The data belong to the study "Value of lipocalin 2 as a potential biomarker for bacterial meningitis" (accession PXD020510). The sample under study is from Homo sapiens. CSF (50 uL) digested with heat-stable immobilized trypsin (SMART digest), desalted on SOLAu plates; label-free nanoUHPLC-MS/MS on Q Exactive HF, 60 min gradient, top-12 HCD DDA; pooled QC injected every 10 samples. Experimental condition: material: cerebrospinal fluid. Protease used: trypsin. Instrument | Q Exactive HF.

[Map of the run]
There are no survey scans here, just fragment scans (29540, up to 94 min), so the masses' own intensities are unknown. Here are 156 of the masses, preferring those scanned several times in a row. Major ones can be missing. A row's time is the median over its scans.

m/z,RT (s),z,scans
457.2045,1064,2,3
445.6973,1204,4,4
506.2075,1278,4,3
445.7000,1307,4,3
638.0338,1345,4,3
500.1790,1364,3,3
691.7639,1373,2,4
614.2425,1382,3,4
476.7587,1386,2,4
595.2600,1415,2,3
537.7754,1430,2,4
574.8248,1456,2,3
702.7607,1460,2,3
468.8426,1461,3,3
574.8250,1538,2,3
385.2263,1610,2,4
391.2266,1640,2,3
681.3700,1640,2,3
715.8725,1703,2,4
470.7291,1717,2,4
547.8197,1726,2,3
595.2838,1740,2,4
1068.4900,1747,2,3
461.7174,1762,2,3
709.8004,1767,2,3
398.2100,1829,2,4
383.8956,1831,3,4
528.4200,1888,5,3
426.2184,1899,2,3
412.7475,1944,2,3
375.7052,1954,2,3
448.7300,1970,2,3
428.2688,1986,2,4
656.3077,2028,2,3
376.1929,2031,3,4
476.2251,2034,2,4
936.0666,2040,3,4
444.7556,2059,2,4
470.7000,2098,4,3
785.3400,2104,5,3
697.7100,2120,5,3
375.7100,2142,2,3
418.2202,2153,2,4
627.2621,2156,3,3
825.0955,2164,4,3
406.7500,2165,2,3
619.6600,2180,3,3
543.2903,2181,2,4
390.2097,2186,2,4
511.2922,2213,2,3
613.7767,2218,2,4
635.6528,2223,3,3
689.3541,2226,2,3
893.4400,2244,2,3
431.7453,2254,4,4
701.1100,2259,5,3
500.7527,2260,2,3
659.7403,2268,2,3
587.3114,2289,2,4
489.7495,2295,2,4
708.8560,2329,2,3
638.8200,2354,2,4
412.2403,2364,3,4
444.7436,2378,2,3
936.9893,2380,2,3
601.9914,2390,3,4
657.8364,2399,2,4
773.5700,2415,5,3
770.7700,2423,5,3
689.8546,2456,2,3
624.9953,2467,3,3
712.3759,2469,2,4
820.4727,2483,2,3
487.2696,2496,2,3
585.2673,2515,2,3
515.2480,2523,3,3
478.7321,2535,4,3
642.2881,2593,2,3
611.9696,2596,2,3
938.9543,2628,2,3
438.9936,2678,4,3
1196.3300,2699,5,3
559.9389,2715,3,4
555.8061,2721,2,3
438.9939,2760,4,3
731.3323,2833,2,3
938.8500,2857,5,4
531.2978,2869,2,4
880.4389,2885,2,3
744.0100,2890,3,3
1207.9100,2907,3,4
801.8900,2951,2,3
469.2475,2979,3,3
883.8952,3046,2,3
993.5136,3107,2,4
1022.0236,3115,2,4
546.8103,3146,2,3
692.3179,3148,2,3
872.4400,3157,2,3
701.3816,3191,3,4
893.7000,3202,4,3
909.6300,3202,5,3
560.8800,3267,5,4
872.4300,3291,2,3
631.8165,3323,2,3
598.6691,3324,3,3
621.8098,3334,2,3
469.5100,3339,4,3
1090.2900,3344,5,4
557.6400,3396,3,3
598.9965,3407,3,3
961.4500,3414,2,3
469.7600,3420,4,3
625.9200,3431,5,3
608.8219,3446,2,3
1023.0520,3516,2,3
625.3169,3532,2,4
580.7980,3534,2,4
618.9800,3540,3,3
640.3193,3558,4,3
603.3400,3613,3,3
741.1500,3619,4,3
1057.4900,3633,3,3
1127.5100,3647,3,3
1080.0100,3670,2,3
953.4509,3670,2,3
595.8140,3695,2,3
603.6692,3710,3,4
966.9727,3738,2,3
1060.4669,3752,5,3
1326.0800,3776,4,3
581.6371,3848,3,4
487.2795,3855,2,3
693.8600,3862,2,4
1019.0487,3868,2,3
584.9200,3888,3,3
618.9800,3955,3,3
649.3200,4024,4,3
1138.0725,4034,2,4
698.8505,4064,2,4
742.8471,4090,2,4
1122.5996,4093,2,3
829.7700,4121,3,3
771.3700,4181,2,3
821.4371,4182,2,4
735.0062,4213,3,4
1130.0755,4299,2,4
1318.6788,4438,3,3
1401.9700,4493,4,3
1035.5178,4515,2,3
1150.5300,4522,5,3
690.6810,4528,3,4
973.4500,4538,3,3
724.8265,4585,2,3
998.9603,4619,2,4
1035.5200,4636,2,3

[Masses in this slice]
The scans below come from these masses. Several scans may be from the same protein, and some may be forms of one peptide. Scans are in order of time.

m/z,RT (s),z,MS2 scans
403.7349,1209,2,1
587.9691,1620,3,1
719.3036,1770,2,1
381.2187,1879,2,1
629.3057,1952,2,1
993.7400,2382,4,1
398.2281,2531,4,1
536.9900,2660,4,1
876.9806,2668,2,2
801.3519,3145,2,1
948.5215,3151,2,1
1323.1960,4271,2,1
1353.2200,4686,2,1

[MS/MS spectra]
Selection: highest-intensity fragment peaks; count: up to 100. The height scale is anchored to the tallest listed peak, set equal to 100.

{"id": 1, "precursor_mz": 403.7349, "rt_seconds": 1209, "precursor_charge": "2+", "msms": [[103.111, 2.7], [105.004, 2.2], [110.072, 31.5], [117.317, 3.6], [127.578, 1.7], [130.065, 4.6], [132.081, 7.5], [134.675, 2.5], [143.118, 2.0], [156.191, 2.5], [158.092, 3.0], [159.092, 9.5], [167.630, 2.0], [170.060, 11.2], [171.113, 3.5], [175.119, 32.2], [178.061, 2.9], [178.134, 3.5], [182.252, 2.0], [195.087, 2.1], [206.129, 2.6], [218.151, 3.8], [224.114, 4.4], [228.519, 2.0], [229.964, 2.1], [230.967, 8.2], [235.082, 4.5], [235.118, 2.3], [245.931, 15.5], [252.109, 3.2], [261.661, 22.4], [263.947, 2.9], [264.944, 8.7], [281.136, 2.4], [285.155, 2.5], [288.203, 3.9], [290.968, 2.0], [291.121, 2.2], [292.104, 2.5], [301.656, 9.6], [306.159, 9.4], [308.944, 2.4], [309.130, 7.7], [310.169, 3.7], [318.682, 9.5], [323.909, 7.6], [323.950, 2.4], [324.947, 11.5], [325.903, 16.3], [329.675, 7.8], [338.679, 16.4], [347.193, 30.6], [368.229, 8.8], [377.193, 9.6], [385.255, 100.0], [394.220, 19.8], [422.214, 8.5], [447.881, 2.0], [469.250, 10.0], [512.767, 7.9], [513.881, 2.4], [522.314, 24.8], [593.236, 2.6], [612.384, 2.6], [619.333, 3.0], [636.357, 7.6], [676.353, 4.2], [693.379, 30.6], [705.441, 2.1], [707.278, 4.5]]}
Best match: LGNHPIR
Assignment confidence: 99%
Lower-ranked matches: none
From: Complement C1r subcomponent (C1R, P00736)
What each peak is: 110.072 [H immonium], 143.118 [a2], 158.092 [y1-NH3], 171.113 [b2], 175.119 [y1], 224.114 [internal NH-CO], 235.118 [internal HP], 252.109 [internal NH], 261.661 [y4++], 285.155 [b3], 288.203 [y2], 309.130 [internal GNH], 310.169 [y5-NH3++], 318.682 [y5++], 338.679 [y6-NH3++], 347.193 [y6++], 368.229 [y3-NH3], 385.255 [y3], 394.220 [a4], 422.214 [b4], 522.314 [y4], 619.333 [y5-NH3], 636.357 [y5], 676.353 [y6-NH3], 693.379 [y6]

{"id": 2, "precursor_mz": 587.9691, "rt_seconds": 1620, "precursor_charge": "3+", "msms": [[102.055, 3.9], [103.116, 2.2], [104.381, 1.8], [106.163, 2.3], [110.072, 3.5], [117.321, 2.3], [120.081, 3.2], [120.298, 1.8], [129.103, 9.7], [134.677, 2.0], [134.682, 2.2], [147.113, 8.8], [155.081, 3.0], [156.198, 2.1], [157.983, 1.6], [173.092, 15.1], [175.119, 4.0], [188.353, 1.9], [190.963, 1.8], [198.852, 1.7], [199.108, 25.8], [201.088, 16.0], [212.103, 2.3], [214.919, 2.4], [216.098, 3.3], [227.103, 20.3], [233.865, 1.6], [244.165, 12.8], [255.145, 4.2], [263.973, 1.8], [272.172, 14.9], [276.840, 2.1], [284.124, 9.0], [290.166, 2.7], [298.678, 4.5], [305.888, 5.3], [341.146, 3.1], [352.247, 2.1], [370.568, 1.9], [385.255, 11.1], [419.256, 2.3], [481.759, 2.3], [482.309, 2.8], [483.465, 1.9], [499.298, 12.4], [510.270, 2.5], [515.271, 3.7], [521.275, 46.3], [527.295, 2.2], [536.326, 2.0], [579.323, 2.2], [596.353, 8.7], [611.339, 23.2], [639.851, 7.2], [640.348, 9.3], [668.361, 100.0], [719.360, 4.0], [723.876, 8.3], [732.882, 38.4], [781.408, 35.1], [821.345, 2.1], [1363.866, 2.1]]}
Best match: AEPEGGPASEGAARPLPR
Assignment confidence: 99%
Lower-ranked matches: none
From: Macrophage colony-stimulating factor 1 (CSF1, P09603)
What each peak is: 102.055 [E immonium], 155.081 [internal GP], 173.092 [a2], 175.119 [y1], 199.108 [internal EP-CO], 201.088 [b2], 212.103 [internal GGP], 227.103 [internal EP], 255.145 [y2-NH3], 272.172 [y2], 284.124 [internal PEG], 341.146 [internal PEGG], 385.255 [y3], 419.256 [y8++], 482.309 [y4], 521.275 [y16+++], 527.295 [y10++], 611.339 [y12++], 639.851 [y13++], 640.348 [y13++ isotope], 668.361 [y14++], 723.876 [y15-H2O++], 732.882 [y15++], 781.408 [y16++]

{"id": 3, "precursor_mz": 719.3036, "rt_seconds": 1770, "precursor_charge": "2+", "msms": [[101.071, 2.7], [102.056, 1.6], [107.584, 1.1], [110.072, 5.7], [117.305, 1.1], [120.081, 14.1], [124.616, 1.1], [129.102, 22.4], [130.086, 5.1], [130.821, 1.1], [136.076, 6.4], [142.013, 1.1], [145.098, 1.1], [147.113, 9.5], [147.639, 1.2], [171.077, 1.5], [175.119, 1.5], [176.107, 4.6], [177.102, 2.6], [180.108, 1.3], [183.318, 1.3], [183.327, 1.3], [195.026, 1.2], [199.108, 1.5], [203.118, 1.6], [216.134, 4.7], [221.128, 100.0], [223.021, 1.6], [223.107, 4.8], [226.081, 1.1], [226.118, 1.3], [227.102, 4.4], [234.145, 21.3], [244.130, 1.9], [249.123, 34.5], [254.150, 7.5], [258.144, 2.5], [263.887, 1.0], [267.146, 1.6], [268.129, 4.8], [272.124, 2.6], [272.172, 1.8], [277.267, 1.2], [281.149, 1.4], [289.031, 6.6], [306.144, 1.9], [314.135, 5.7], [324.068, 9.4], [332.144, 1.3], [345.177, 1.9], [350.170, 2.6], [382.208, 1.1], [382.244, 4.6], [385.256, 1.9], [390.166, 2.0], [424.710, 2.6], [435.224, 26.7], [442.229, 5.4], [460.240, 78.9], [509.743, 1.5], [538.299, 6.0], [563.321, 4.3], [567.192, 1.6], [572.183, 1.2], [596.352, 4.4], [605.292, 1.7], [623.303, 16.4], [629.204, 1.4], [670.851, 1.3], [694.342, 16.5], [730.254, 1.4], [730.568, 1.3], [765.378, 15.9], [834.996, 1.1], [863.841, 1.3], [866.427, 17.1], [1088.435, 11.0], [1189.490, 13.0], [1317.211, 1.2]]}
Best match: TFTC[+119.0041]TAAYPESK
Assignment confidence: 40%
Lower-ranked matches: none
From: Immunoglobulin heavy constant alpha 1 (IGHA1, P01876), if the peptide is right
What each peak is: 102.056 [E immonium], 120.081 [F immonium], 129.102 [y1-H2O], 130.086 [y1-NH3], 136.076 [Y immonium], 147.113 [y1], 199.108 [internal PE-CO], 216.134 [y2-H2O], 221.128 [a2], 226.118 [internal TAA-H2O], 227.102 [internal PE], 234.145 [y2], 244.130 [internal TAA], 249.123 [b2], 306.144 [internal AAY], 314.135 [internal PES], 324.068 [internal TC[+119.0041]], 345.177 [y3-H2O], 350.170 [b3], 390.166 [internal YPE], 424.710 [y8-H2O++], 442.229 [y4-H2O], 460.240 [y4], 572.183 [b4], 605.292 [y5-H2O], 623.303 [y5], 694.342 [y6], 765.378 [y7], 866.427 [y8], 1088.435 [y9], 1189.490 [y10]

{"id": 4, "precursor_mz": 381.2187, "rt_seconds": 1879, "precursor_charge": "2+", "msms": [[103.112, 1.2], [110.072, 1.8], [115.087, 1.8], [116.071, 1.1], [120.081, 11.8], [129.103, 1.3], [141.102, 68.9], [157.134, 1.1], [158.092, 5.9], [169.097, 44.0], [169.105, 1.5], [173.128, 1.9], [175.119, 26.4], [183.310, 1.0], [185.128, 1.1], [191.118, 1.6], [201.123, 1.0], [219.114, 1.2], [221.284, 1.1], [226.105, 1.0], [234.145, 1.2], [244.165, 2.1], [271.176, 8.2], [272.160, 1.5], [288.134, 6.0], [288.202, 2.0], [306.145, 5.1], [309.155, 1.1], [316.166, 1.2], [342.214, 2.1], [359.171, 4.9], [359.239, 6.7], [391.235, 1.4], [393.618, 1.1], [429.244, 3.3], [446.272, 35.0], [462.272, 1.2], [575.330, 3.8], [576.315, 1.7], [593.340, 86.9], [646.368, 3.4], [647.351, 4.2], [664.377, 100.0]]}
Best match: PAFSAIR
Assignment confidence: 99%
Lower-ranked matches: none
From: Complement C1q subcomponent subunit A (C1QA, P02745)
What each peak is: 120.081 [F immonium], 141.102 [a2], 157.134 [internal AI-CO], 158.092 [y1-NH3], 169.097 [b2], 175.119 [y1], 185.128 [internal AI], 191.118 [internal AF-CO], 219.114 [internal AF], 271.176 [y2-NH3], 272.160 [internal SAI], 288.134 [internal AFS-H2O], 288.202 [y2], 306.145 [internal AFS], 316.166 [b3], 342.214 [y3-NH3], 359.239 [y3], 429.244 [y4-NH3], 446.272 [y4], 575.330 [y5-H2O], 576.315 [y5-NH3], 593.340 [y5], 646.368 [y6-H2O], 647.351 [y6-NH3], 664.377 [y6]

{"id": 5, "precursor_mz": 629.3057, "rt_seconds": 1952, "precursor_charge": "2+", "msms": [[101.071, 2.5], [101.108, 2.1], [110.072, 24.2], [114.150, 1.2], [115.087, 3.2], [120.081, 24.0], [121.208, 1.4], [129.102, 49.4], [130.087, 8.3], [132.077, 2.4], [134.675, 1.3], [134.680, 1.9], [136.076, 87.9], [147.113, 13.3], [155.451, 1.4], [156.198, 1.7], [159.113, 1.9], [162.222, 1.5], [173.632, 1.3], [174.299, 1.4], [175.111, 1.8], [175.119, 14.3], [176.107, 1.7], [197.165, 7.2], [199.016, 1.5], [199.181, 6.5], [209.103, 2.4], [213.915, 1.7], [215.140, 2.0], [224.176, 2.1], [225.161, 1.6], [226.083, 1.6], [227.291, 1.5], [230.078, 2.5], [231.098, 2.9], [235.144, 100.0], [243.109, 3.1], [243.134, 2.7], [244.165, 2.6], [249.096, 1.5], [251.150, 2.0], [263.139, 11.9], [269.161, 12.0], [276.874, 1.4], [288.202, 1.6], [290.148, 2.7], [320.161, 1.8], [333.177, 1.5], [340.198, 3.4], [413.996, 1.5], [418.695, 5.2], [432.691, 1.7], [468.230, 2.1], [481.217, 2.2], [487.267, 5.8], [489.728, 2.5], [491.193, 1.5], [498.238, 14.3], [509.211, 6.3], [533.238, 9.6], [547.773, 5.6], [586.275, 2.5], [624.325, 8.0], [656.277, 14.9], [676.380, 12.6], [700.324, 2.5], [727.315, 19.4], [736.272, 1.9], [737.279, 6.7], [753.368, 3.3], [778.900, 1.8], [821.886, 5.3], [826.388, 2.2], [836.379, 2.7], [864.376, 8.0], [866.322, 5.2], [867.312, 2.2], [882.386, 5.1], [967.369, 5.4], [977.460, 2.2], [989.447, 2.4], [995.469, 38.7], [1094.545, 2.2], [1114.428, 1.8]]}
Best match: YVGGQEHFAHL
Assignment confidence: 99%
Lower-ranked matches: none
From: Alpha-1-acid glycoprotein 1 (ORM1, P02763)
What each peak is: 101.071 [Q immonium], 110.072 [H immonium], 120.081 [F immonium], 136.076 [Y immonium], 209.103 [internal AH], 235.144 [a2], 243.109 [internal GGQ], 251.150 [y2-H2O], 263.139 [b2], 269.161 [y2], 320.161 [b3], 340.198 [y3], 487.267 [y4], 489.728 [y9-NH3++], 498.238 [y9++], 547.773 [y10++], 624.325 [y5], 753.368 [y6], 977.460 [y9-H2O], 989.447 [b9], 995.469 [y9], 1094.545 [y10]

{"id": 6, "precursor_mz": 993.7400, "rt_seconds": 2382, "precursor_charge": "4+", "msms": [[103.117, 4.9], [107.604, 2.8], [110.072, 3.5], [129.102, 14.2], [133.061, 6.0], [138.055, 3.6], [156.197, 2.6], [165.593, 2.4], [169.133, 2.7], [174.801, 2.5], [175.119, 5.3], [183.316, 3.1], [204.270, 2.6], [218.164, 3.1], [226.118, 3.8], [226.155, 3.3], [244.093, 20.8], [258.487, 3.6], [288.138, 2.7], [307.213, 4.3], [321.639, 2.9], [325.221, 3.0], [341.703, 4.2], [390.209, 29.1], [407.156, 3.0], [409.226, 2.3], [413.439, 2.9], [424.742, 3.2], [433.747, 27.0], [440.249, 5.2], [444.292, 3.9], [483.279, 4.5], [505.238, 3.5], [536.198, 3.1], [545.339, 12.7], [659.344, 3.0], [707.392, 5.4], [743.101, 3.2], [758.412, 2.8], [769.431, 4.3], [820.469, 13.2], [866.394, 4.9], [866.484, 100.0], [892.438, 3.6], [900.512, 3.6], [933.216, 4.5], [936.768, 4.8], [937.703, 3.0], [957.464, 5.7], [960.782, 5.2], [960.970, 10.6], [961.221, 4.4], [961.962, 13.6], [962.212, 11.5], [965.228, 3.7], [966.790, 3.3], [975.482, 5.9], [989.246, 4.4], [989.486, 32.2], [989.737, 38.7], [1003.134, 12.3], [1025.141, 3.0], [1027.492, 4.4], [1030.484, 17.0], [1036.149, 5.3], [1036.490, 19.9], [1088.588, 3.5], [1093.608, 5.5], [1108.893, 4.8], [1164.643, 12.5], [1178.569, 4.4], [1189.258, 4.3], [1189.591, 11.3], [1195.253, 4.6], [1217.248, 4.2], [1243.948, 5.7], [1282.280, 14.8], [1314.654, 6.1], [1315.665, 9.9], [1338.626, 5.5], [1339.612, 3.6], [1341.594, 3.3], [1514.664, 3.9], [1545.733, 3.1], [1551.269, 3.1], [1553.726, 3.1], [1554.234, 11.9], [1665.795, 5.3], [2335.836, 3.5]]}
Best match: DQYELLCLDNTRKP[+15.9949]VDEYKDCHLAQVPSHTVVAR
Assignment confidence: 20%
Lower-ranked matches: DQYELLCLDNTRKPVDEYKDCH[+15.9949]LAQVPSHTVVAR (10%)
The site of the modification is ambiguous.
From: Serotransferrin (TF, P02787), if the peptide is right
What each peak is (top candidate): 110.072 [H immonium], 175.119 [y1], 244.093 [b2], 341.703 [y6++], 407.156 [b3], 424.742 [y8-H2O++], 433.747 [y8++], 444.292 [y4], 483.279 [y9++], 536.198 [b4], 545.339 [y5], 769.431 [y7], 866.484 [y8], 936.768 [b23+++], 989.486 [precursor-NH3++++], 989.737 [precursor-NH3++++ isotope], 1003.134 [b25+++], 1036.149 [b26+++], 1093.608 [y10], 1164.643 [y11], 1189.258 [y31+++], 1189.591 [y31+++ isotope], 1553.726 [b26++]

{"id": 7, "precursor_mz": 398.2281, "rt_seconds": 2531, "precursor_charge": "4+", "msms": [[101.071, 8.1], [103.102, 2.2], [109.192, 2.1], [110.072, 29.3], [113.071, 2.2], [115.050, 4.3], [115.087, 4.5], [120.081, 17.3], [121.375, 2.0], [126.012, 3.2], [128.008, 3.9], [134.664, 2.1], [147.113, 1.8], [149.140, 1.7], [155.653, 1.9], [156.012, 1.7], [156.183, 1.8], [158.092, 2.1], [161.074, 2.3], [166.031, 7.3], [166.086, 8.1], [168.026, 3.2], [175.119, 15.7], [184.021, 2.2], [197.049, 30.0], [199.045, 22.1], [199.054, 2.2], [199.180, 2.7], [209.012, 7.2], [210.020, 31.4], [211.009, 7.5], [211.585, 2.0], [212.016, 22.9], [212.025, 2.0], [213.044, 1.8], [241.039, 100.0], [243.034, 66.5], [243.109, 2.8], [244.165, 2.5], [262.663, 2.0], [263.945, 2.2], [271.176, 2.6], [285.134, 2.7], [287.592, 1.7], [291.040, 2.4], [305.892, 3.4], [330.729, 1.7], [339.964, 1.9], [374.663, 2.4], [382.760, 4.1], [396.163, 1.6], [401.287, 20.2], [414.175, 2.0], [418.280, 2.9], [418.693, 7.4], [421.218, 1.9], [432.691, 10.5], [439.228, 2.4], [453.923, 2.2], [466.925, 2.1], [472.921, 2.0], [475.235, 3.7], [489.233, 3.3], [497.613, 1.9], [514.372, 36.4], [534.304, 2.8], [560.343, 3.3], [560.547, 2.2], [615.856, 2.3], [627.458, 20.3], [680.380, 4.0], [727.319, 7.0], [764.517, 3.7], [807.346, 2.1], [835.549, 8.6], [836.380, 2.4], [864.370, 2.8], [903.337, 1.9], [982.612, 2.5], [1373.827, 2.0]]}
Best match: VGGQEHFAHLLILR
Assignment confidence: 99%
Lower-ranked matches: none
From: Alpha-1-acid glycoprotein 1 (ORM1, P02763)
What each peak is: 101.071 [Q immonium], 110.072 [H immonium], 120.081 [F immonium], 158.092 [y1-NH3], 175.119 [y1], 243.109 [internal GGQ], 271.176 [y2-NH3], 382.760 [y6++], 401.287 [y3], 414.175 [internal EHF], 418.280 [y7++], 497.613 [y13+++], 514.372 [y4], 560.343 [y9++], 615.856 [y10-H2O++], 627.458 [y5], 680.380 [y11-NH3++], 764.517 [y6], 835.549 [y7], 982.612 [y8]

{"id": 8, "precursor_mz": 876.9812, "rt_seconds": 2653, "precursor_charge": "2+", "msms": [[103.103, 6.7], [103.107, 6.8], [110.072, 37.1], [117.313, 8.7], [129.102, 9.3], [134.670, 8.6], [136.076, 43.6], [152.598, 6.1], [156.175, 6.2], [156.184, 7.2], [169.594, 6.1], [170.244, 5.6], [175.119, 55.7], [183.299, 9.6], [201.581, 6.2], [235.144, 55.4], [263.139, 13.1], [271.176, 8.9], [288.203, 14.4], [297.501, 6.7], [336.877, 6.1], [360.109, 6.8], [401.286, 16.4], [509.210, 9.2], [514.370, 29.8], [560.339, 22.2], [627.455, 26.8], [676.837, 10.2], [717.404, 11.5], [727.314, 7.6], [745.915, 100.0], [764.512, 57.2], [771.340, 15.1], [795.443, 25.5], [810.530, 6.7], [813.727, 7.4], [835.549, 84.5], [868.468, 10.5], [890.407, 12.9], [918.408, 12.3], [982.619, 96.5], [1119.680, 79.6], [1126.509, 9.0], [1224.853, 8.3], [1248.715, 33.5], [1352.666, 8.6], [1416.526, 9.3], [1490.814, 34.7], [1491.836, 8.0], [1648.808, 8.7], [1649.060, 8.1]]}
Against scan 7, the neutral mass is about 163.06 Da heavier. Recurring here: that scan's y1, y3, y4, y5, y6, y7, y8 and y9++.
Best match: YVGGQEHFAHLLILR
Assignment confidence: 99%
Lower-ranked matches: none
From: Alpha-1-acid glycoprotein 1 (ORM1, P02763)
What each peak is: 110.072 [H immonium], 136.076 [Y immonium], 175.119 [y1], 235.144 [a2], 263.139 [b2], 271.176 [y2-NH3], 288.203 [y2], 401.286 [y3], 514.370 [y4], 560.339 [y9++], 627.455 [y5], 676.837 [b12++], 717.404 [y12++], 745.915 [y13++], 764.512 [y6], 771.340 [b7], 795.443 [y14++], 835.549 [y7], 868.468 [precursor-NH3++], 890.407 [a8], 918.408 [b8], 982.619 [y8], 1119.680 [y9], 1126.509 [b10], 1248.715 [y10], 1352.666 [b12], 1490.814 [y13]

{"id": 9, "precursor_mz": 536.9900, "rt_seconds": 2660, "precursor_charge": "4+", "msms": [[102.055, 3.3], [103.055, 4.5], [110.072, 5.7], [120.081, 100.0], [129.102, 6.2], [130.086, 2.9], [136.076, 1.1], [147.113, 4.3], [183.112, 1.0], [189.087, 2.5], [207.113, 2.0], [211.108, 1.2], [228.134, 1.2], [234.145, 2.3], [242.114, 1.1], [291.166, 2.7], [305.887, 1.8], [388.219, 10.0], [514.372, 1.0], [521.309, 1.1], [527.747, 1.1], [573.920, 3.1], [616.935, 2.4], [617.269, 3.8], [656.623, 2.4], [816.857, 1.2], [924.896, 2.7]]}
Best match: INHCRFDEFFSEGCAPGSK as its M+1 isotope
Assignment confidence: 90%
Lower-ranked matches: none
From: Serotransferrin (TF, P02787)
What each peak is: 102.055 [E immonium], 110.072 [H immonium], 120.081 [F immonium], 129.102 [y1-H2O], 130.086 [y1-NH3], 147.113 [y1], 211.108 [b2-NH3], 228.134 [b2], 234.145 [y2], 242.114 [internal PGS], 291.166 [y3], 388.219 [y4]

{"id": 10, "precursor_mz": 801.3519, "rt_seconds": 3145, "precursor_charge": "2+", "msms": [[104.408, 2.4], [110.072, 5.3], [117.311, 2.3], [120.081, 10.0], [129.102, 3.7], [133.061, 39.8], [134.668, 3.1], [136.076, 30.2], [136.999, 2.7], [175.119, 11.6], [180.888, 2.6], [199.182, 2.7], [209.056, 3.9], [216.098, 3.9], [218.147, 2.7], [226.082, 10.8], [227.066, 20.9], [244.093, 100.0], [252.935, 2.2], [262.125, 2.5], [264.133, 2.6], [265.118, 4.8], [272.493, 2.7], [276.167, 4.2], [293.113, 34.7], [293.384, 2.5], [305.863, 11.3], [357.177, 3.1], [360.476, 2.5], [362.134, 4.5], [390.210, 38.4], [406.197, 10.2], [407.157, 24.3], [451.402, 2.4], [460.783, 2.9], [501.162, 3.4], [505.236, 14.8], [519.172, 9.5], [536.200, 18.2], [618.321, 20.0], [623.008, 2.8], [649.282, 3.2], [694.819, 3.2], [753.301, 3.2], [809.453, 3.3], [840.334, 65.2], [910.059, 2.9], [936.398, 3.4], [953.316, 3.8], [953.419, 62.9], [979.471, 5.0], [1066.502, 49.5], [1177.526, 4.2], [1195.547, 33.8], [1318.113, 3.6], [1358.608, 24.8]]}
Best match: DQYELLC[+119.0041]LDNTR
Assignment confidence: 40%
Lower-ranked matches: none
From: Serotransferrin (TF, P02787), if the peptide is right
What each peak is: 136.076 [Y immonium], 175.119 [y1], 216.098 [a2], 226.082 [b2-H2O], 227.066 [b2-NH3], 244.093 [b2], 265.118 [internal YE-CO], 276.167 [y2], 293.113 [internal YE], 390.210 [y3], 406.197 [internal YEL], 407.157 [b3], 505.236 [y4], 519.172 [b4-NH3], 536.200 [b4], 618.321 [y5], 649.282 [b5], 840.334 [y6], 936.398 [y7-NH3], 953.419 [y7], 1066.502 [y8], 1177.526 [y9-H2O], 1195.547 [y9], 1358.608 [y10]

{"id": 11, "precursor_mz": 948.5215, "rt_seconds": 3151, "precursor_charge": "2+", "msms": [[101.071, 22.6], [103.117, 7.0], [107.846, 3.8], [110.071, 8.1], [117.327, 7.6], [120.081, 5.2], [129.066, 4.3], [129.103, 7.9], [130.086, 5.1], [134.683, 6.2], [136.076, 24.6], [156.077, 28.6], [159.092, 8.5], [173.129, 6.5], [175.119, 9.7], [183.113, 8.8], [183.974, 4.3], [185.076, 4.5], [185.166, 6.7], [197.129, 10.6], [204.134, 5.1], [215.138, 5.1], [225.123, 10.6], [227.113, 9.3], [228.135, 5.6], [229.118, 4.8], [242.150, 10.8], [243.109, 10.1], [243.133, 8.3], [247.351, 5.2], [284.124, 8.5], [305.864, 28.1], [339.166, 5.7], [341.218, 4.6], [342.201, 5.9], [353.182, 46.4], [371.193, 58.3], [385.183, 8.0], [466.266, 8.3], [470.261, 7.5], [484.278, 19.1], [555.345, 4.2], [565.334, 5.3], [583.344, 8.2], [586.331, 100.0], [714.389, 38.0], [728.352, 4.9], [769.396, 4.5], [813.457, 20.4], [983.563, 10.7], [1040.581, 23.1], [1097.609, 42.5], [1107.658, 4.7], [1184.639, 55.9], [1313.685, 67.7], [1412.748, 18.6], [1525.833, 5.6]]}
Best match: EVKLLESGGGLVQPGGS(fo)LK
Assignment confidence: 80%
Lower-ranked matches: none
What each peak is: 101.071 [Q immonium], 129.103 [y1-H2O], 130.086 [y1-NH3], 228.135 [internal VQ], 229.118 [b2], 586.331 [y6], 714.389 [y7], 813.457 [y8], 983.563 [y10], 1040.581 [y11], 1097.609 [y12], 1184.639 [y13], 1313.685 [y14]

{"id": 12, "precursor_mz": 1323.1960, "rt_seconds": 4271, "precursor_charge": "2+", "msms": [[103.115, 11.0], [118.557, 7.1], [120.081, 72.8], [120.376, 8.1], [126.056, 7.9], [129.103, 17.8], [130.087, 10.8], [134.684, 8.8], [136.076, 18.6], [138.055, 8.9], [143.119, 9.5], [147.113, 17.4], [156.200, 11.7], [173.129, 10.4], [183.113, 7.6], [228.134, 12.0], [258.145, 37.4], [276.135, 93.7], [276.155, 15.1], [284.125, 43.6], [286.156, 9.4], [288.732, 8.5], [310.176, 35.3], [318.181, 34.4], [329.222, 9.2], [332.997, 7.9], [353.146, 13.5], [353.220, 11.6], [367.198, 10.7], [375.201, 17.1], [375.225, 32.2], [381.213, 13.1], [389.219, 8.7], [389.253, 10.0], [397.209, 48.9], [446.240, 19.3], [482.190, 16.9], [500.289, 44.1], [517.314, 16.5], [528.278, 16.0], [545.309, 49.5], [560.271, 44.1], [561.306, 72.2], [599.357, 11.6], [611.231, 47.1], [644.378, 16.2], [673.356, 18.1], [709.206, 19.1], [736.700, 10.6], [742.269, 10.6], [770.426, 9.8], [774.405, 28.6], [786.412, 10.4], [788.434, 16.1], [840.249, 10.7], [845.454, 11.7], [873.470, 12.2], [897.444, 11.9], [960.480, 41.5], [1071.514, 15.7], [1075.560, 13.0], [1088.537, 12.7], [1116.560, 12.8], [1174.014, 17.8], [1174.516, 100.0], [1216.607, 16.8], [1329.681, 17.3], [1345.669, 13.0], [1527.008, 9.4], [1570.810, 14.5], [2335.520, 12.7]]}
Best match: GLFQVVSGGMVLQLQQGDQVWVEK
Assignment confidence: 99%
Lower-ranked matches: none
From: Complement C1q subcomponent subunit A (C1QA, P02745)
What each peak is: 120.081 [F immonium], 129.103 [y1-H2O], 130.087 [y1-NH3], 143.119 [a2], 147.113 [y1], 258.145 [y2-H2O], 276.155 [y2], 318.181 [b3], 375.201 [internal FQV], 375.225 [y3], 389.219 [internal LFQ], 446.240 [b4], 517.314 [a5], 528.278 [b5-NH3], 545.309 [b5], 561.306 [y4], 644.378 [b6], 770.426 [b8-H2O], 788.434 [b8], 845.454 [b9], 960.480 [y8], 1071.514 [y9-NH3], 1075.560 [b11], 1088.537 [y9], 1216.607 [y10], 1329.681 [y11], 1570.810 [y13]

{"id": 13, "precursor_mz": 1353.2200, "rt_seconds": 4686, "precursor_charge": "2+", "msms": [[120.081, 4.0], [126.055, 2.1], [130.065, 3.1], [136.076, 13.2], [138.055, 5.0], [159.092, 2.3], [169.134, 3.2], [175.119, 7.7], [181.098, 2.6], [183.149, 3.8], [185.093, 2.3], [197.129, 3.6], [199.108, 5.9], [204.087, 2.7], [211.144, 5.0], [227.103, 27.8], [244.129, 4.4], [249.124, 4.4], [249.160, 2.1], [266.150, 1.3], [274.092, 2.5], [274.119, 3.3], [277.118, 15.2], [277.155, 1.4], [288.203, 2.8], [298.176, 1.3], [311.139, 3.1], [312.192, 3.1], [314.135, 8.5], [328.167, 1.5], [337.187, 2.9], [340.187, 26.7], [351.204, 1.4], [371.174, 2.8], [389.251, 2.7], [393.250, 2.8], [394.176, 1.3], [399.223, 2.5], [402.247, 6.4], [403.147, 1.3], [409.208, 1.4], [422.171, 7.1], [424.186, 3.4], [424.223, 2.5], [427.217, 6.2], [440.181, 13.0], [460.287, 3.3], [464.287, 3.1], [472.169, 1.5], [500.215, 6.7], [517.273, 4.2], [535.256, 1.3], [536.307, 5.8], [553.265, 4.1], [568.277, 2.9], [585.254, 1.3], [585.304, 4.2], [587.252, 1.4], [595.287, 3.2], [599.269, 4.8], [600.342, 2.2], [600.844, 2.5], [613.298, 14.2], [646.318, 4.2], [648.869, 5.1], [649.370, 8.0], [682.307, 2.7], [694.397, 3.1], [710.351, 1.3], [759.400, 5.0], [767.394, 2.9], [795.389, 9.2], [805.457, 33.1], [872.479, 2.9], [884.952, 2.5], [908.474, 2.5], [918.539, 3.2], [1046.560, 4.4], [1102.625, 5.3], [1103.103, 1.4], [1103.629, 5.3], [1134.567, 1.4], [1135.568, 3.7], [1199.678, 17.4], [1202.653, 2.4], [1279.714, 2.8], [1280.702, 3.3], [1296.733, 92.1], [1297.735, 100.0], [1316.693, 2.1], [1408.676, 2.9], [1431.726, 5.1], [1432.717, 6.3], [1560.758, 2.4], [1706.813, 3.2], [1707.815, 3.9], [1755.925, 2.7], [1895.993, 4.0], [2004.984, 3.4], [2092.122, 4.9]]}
Best match: WSPELPVCAPIICPPPSIPTFATLR
Assignment confidence: 90%
Lower-ranked matches: none
From: Beta-2-glycoprotein 1 (APOH, P02749)
What each peak is: 120.081 [F immonium], 159.092 [W immonium], 175.119 [y1], 274.119 [b2], 288.203 [y2], 298.176 [internal PSI], 312.192 [internal IPT], 314.135 [internal SPE], 340.187 [internal PEL], 371.174 [b3], 389.251 [y3], 399.223 [internal SIPT], 427.217 [internal SPEL], 460.287 [y4], 500.215 [b4], 536.307 [internal PELPV], 585.304 [a5], 595.287 [b5-H2O], 613.298 [b5], 648.869 [y12++], 649.370 [y12++ isotope], 710.351 [b6], 805.457 [y7], 918.539 [y8], 1102.625 [y10], 1103.629 [y10 isotope], 1199.678 [y11], 1279.714 [y12-NH3], 1296.733 [y12], 1297.735 [y12 isotope]
Looks chimeric with: EFYLFPTVFDENESLLLEDNIR/2 at m/z 1352.17, with 277.118 [b2], 402.247 [y3], 440.181 [b3], 517.273 [y4], 553.265 [b4], 646.318 [y5], 759.400 [y6], 872.479 [y7], 1706.813 [y14]

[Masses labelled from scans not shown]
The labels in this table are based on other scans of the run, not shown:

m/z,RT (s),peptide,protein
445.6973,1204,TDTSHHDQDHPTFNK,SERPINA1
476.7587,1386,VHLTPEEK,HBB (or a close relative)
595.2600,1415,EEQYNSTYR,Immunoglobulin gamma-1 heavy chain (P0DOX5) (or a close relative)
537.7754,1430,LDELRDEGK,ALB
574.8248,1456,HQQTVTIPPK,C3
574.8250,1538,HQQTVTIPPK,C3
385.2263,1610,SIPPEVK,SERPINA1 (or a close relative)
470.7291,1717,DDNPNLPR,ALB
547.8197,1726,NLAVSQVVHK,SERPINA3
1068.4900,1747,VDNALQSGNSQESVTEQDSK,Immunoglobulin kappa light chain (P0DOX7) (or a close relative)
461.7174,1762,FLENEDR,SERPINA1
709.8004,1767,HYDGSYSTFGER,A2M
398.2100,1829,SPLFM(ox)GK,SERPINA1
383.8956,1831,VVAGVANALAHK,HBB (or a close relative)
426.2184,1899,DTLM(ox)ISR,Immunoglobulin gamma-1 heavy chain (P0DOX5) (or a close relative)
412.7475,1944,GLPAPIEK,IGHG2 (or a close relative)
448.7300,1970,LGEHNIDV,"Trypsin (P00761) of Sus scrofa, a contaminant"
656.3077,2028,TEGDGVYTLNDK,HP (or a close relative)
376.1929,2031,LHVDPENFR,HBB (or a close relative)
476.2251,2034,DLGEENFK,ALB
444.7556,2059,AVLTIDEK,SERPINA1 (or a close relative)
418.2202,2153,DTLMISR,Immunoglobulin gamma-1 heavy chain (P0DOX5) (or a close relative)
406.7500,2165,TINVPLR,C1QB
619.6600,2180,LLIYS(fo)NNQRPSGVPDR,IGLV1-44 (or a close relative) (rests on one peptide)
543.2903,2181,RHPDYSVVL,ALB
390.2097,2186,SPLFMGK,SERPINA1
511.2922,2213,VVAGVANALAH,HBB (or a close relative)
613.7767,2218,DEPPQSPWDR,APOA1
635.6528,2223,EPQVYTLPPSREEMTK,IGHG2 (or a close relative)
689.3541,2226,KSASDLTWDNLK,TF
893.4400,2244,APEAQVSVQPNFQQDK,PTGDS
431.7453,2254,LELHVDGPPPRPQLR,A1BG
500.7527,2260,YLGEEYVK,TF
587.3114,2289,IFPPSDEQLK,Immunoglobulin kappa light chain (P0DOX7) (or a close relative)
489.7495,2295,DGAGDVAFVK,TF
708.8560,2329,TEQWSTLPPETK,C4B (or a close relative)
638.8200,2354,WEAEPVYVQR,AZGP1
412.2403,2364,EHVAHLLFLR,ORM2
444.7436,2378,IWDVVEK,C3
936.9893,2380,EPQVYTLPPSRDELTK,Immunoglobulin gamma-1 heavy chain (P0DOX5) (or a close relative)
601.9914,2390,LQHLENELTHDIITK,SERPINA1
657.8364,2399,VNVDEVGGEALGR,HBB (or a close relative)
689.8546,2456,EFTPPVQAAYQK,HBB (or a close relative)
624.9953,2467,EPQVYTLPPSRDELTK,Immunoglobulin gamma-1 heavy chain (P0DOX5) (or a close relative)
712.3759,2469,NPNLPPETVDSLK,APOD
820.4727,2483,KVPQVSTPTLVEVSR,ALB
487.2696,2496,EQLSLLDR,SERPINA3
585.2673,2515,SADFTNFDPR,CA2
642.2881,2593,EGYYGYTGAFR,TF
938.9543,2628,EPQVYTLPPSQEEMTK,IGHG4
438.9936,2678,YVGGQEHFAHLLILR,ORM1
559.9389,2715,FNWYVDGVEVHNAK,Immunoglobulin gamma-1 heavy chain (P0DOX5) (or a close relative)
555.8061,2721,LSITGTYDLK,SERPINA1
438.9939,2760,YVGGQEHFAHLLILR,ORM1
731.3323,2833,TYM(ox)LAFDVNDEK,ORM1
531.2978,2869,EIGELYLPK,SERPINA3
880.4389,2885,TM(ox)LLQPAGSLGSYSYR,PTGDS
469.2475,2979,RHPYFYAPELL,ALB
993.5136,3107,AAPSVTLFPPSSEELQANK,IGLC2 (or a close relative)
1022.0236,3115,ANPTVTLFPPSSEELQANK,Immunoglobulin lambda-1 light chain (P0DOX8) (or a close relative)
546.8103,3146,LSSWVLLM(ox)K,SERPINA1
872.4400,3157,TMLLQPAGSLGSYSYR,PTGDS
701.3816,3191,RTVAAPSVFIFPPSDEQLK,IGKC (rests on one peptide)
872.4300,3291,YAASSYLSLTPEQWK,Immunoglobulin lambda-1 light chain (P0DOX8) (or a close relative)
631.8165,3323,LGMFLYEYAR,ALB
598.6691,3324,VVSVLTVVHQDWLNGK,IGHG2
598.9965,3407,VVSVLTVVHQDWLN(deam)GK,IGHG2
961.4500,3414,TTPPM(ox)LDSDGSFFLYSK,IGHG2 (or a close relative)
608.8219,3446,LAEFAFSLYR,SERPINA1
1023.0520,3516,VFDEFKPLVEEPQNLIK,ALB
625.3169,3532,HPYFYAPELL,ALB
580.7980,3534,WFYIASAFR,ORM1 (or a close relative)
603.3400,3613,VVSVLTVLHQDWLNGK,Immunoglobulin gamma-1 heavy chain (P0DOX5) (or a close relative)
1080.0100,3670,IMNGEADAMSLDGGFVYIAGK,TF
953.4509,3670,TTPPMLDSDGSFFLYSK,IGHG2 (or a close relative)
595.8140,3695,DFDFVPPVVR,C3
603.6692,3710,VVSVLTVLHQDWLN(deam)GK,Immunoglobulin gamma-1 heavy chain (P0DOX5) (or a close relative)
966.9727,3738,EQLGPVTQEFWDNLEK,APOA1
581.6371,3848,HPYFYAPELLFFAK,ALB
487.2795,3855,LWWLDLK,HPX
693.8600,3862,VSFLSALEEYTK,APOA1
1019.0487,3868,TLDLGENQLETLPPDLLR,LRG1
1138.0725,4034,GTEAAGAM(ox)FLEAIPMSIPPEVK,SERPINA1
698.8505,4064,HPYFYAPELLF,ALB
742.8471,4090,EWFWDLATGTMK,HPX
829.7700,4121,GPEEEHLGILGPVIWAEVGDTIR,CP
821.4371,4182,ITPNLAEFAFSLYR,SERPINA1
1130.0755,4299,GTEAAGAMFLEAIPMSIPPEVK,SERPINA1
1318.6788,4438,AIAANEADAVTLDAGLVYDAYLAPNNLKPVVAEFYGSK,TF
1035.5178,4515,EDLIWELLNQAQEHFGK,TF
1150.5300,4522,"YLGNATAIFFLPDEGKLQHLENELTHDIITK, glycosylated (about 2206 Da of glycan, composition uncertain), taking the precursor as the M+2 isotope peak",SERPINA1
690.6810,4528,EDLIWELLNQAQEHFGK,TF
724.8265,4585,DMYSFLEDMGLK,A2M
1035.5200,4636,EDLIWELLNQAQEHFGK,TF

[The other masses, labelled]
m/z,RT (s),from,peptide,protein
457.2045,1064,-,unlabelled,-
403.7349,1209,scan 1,LGNHPIR,C1R
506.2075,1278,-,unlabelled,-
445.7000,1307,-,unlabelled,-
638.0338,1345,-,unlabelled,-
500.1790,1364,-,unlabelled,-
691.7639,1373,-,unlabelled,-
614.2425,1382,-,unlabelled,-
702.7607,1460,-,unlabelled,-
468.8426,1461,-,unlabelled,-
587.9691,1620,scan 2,AEPEGGPASEGAARPLPR,CSF1
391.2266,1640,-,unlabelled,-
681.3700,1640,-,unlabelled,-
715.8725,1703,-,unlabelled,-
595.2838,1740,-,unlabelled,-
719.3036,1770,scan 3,TFTC[+119.0041]TAAYPESK (only a guess),"IGHA1, if the peptide is right"
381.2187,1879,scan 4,PAFSAIR,C1QA
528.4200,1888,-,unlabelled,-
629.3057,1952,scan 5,YVGGQEHFAHL,ORM1
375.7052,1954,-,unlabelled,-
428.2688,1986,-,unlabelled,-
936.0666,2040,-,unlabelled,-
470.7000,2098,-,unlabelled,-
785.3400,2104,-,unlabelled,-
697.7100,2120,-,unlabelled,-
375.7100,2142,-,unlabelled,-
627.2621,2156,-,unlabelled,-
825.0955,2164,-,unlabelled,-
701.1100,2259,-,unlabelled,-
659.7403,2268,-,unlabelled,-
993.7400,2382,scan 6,DQYELLCLDNTRKP[+15.9949]VDEYKDCHLAQVPSHTVVAR (only a guess),"TF, if the peptide is right"
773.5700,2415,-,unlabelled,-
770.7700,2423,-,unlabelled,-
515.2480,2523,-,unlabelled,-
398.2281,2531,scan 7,VGGQEHFAHLLILR,ORM1
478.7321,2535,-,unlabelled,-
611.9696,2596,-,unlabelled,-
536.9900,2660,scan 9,INHCRFDEFFSEGCAPGSK as its M+1 isotope,TF
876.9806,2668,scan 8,YVGGQEHFAHLLILR,ORM1
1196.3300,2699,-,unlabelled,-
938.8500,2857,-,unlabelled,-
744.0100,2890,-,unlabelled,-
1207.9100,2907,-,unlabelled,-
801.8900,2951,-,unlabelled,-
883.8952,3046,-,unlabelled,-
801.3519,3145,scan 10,DQYELLC[+119.0041]LDNTR (only a guess),"TF, if the peptide is right"
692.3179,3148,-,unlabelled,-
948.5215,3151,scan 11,EVKLLESGGGLVQPGGS(fo)LK (uncertain),-
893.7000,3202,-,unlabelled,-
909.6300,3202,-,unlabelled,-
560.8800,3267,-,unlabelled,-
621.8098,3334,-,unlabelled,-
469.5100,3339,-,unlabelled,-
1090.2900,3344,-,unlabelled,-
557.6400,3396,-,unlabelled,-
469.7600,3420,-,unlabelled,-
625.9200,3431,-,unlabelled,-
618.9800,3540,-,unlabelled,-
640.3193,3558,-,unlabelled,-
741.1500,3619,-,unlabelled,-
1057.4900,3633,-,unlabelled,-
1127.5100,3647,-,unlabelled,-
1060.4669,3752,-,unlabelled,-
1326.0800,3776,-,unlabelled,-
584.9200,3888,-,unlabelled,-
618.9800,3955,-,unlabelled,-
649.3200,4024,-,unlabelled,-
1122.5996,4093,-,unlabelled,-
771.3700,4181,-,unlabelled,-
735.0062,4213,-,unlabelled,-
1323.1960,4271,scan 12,GLFQVVSGGMVLQLQQGDQVWVEK,C1QA
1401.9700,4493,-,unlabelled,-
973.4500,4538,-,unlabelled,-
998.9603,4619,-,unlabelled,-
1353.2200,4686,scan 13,WSPELPVCAPIICPPPSIPTFATLR,APOH

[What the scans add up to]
- Scans 4 and 12: 2 peptides of Complement C1q subcomponent subunit A (C1QA, P02745). These scans cover residues 115-121 and 196-219 of its 245 residues.
- Scans 5, 7 and 8: 3 peptides of Alpha-1-acid glycoprotein 1 (ORM1, P02763). These scans cover residues 109-123 of its 201 residues.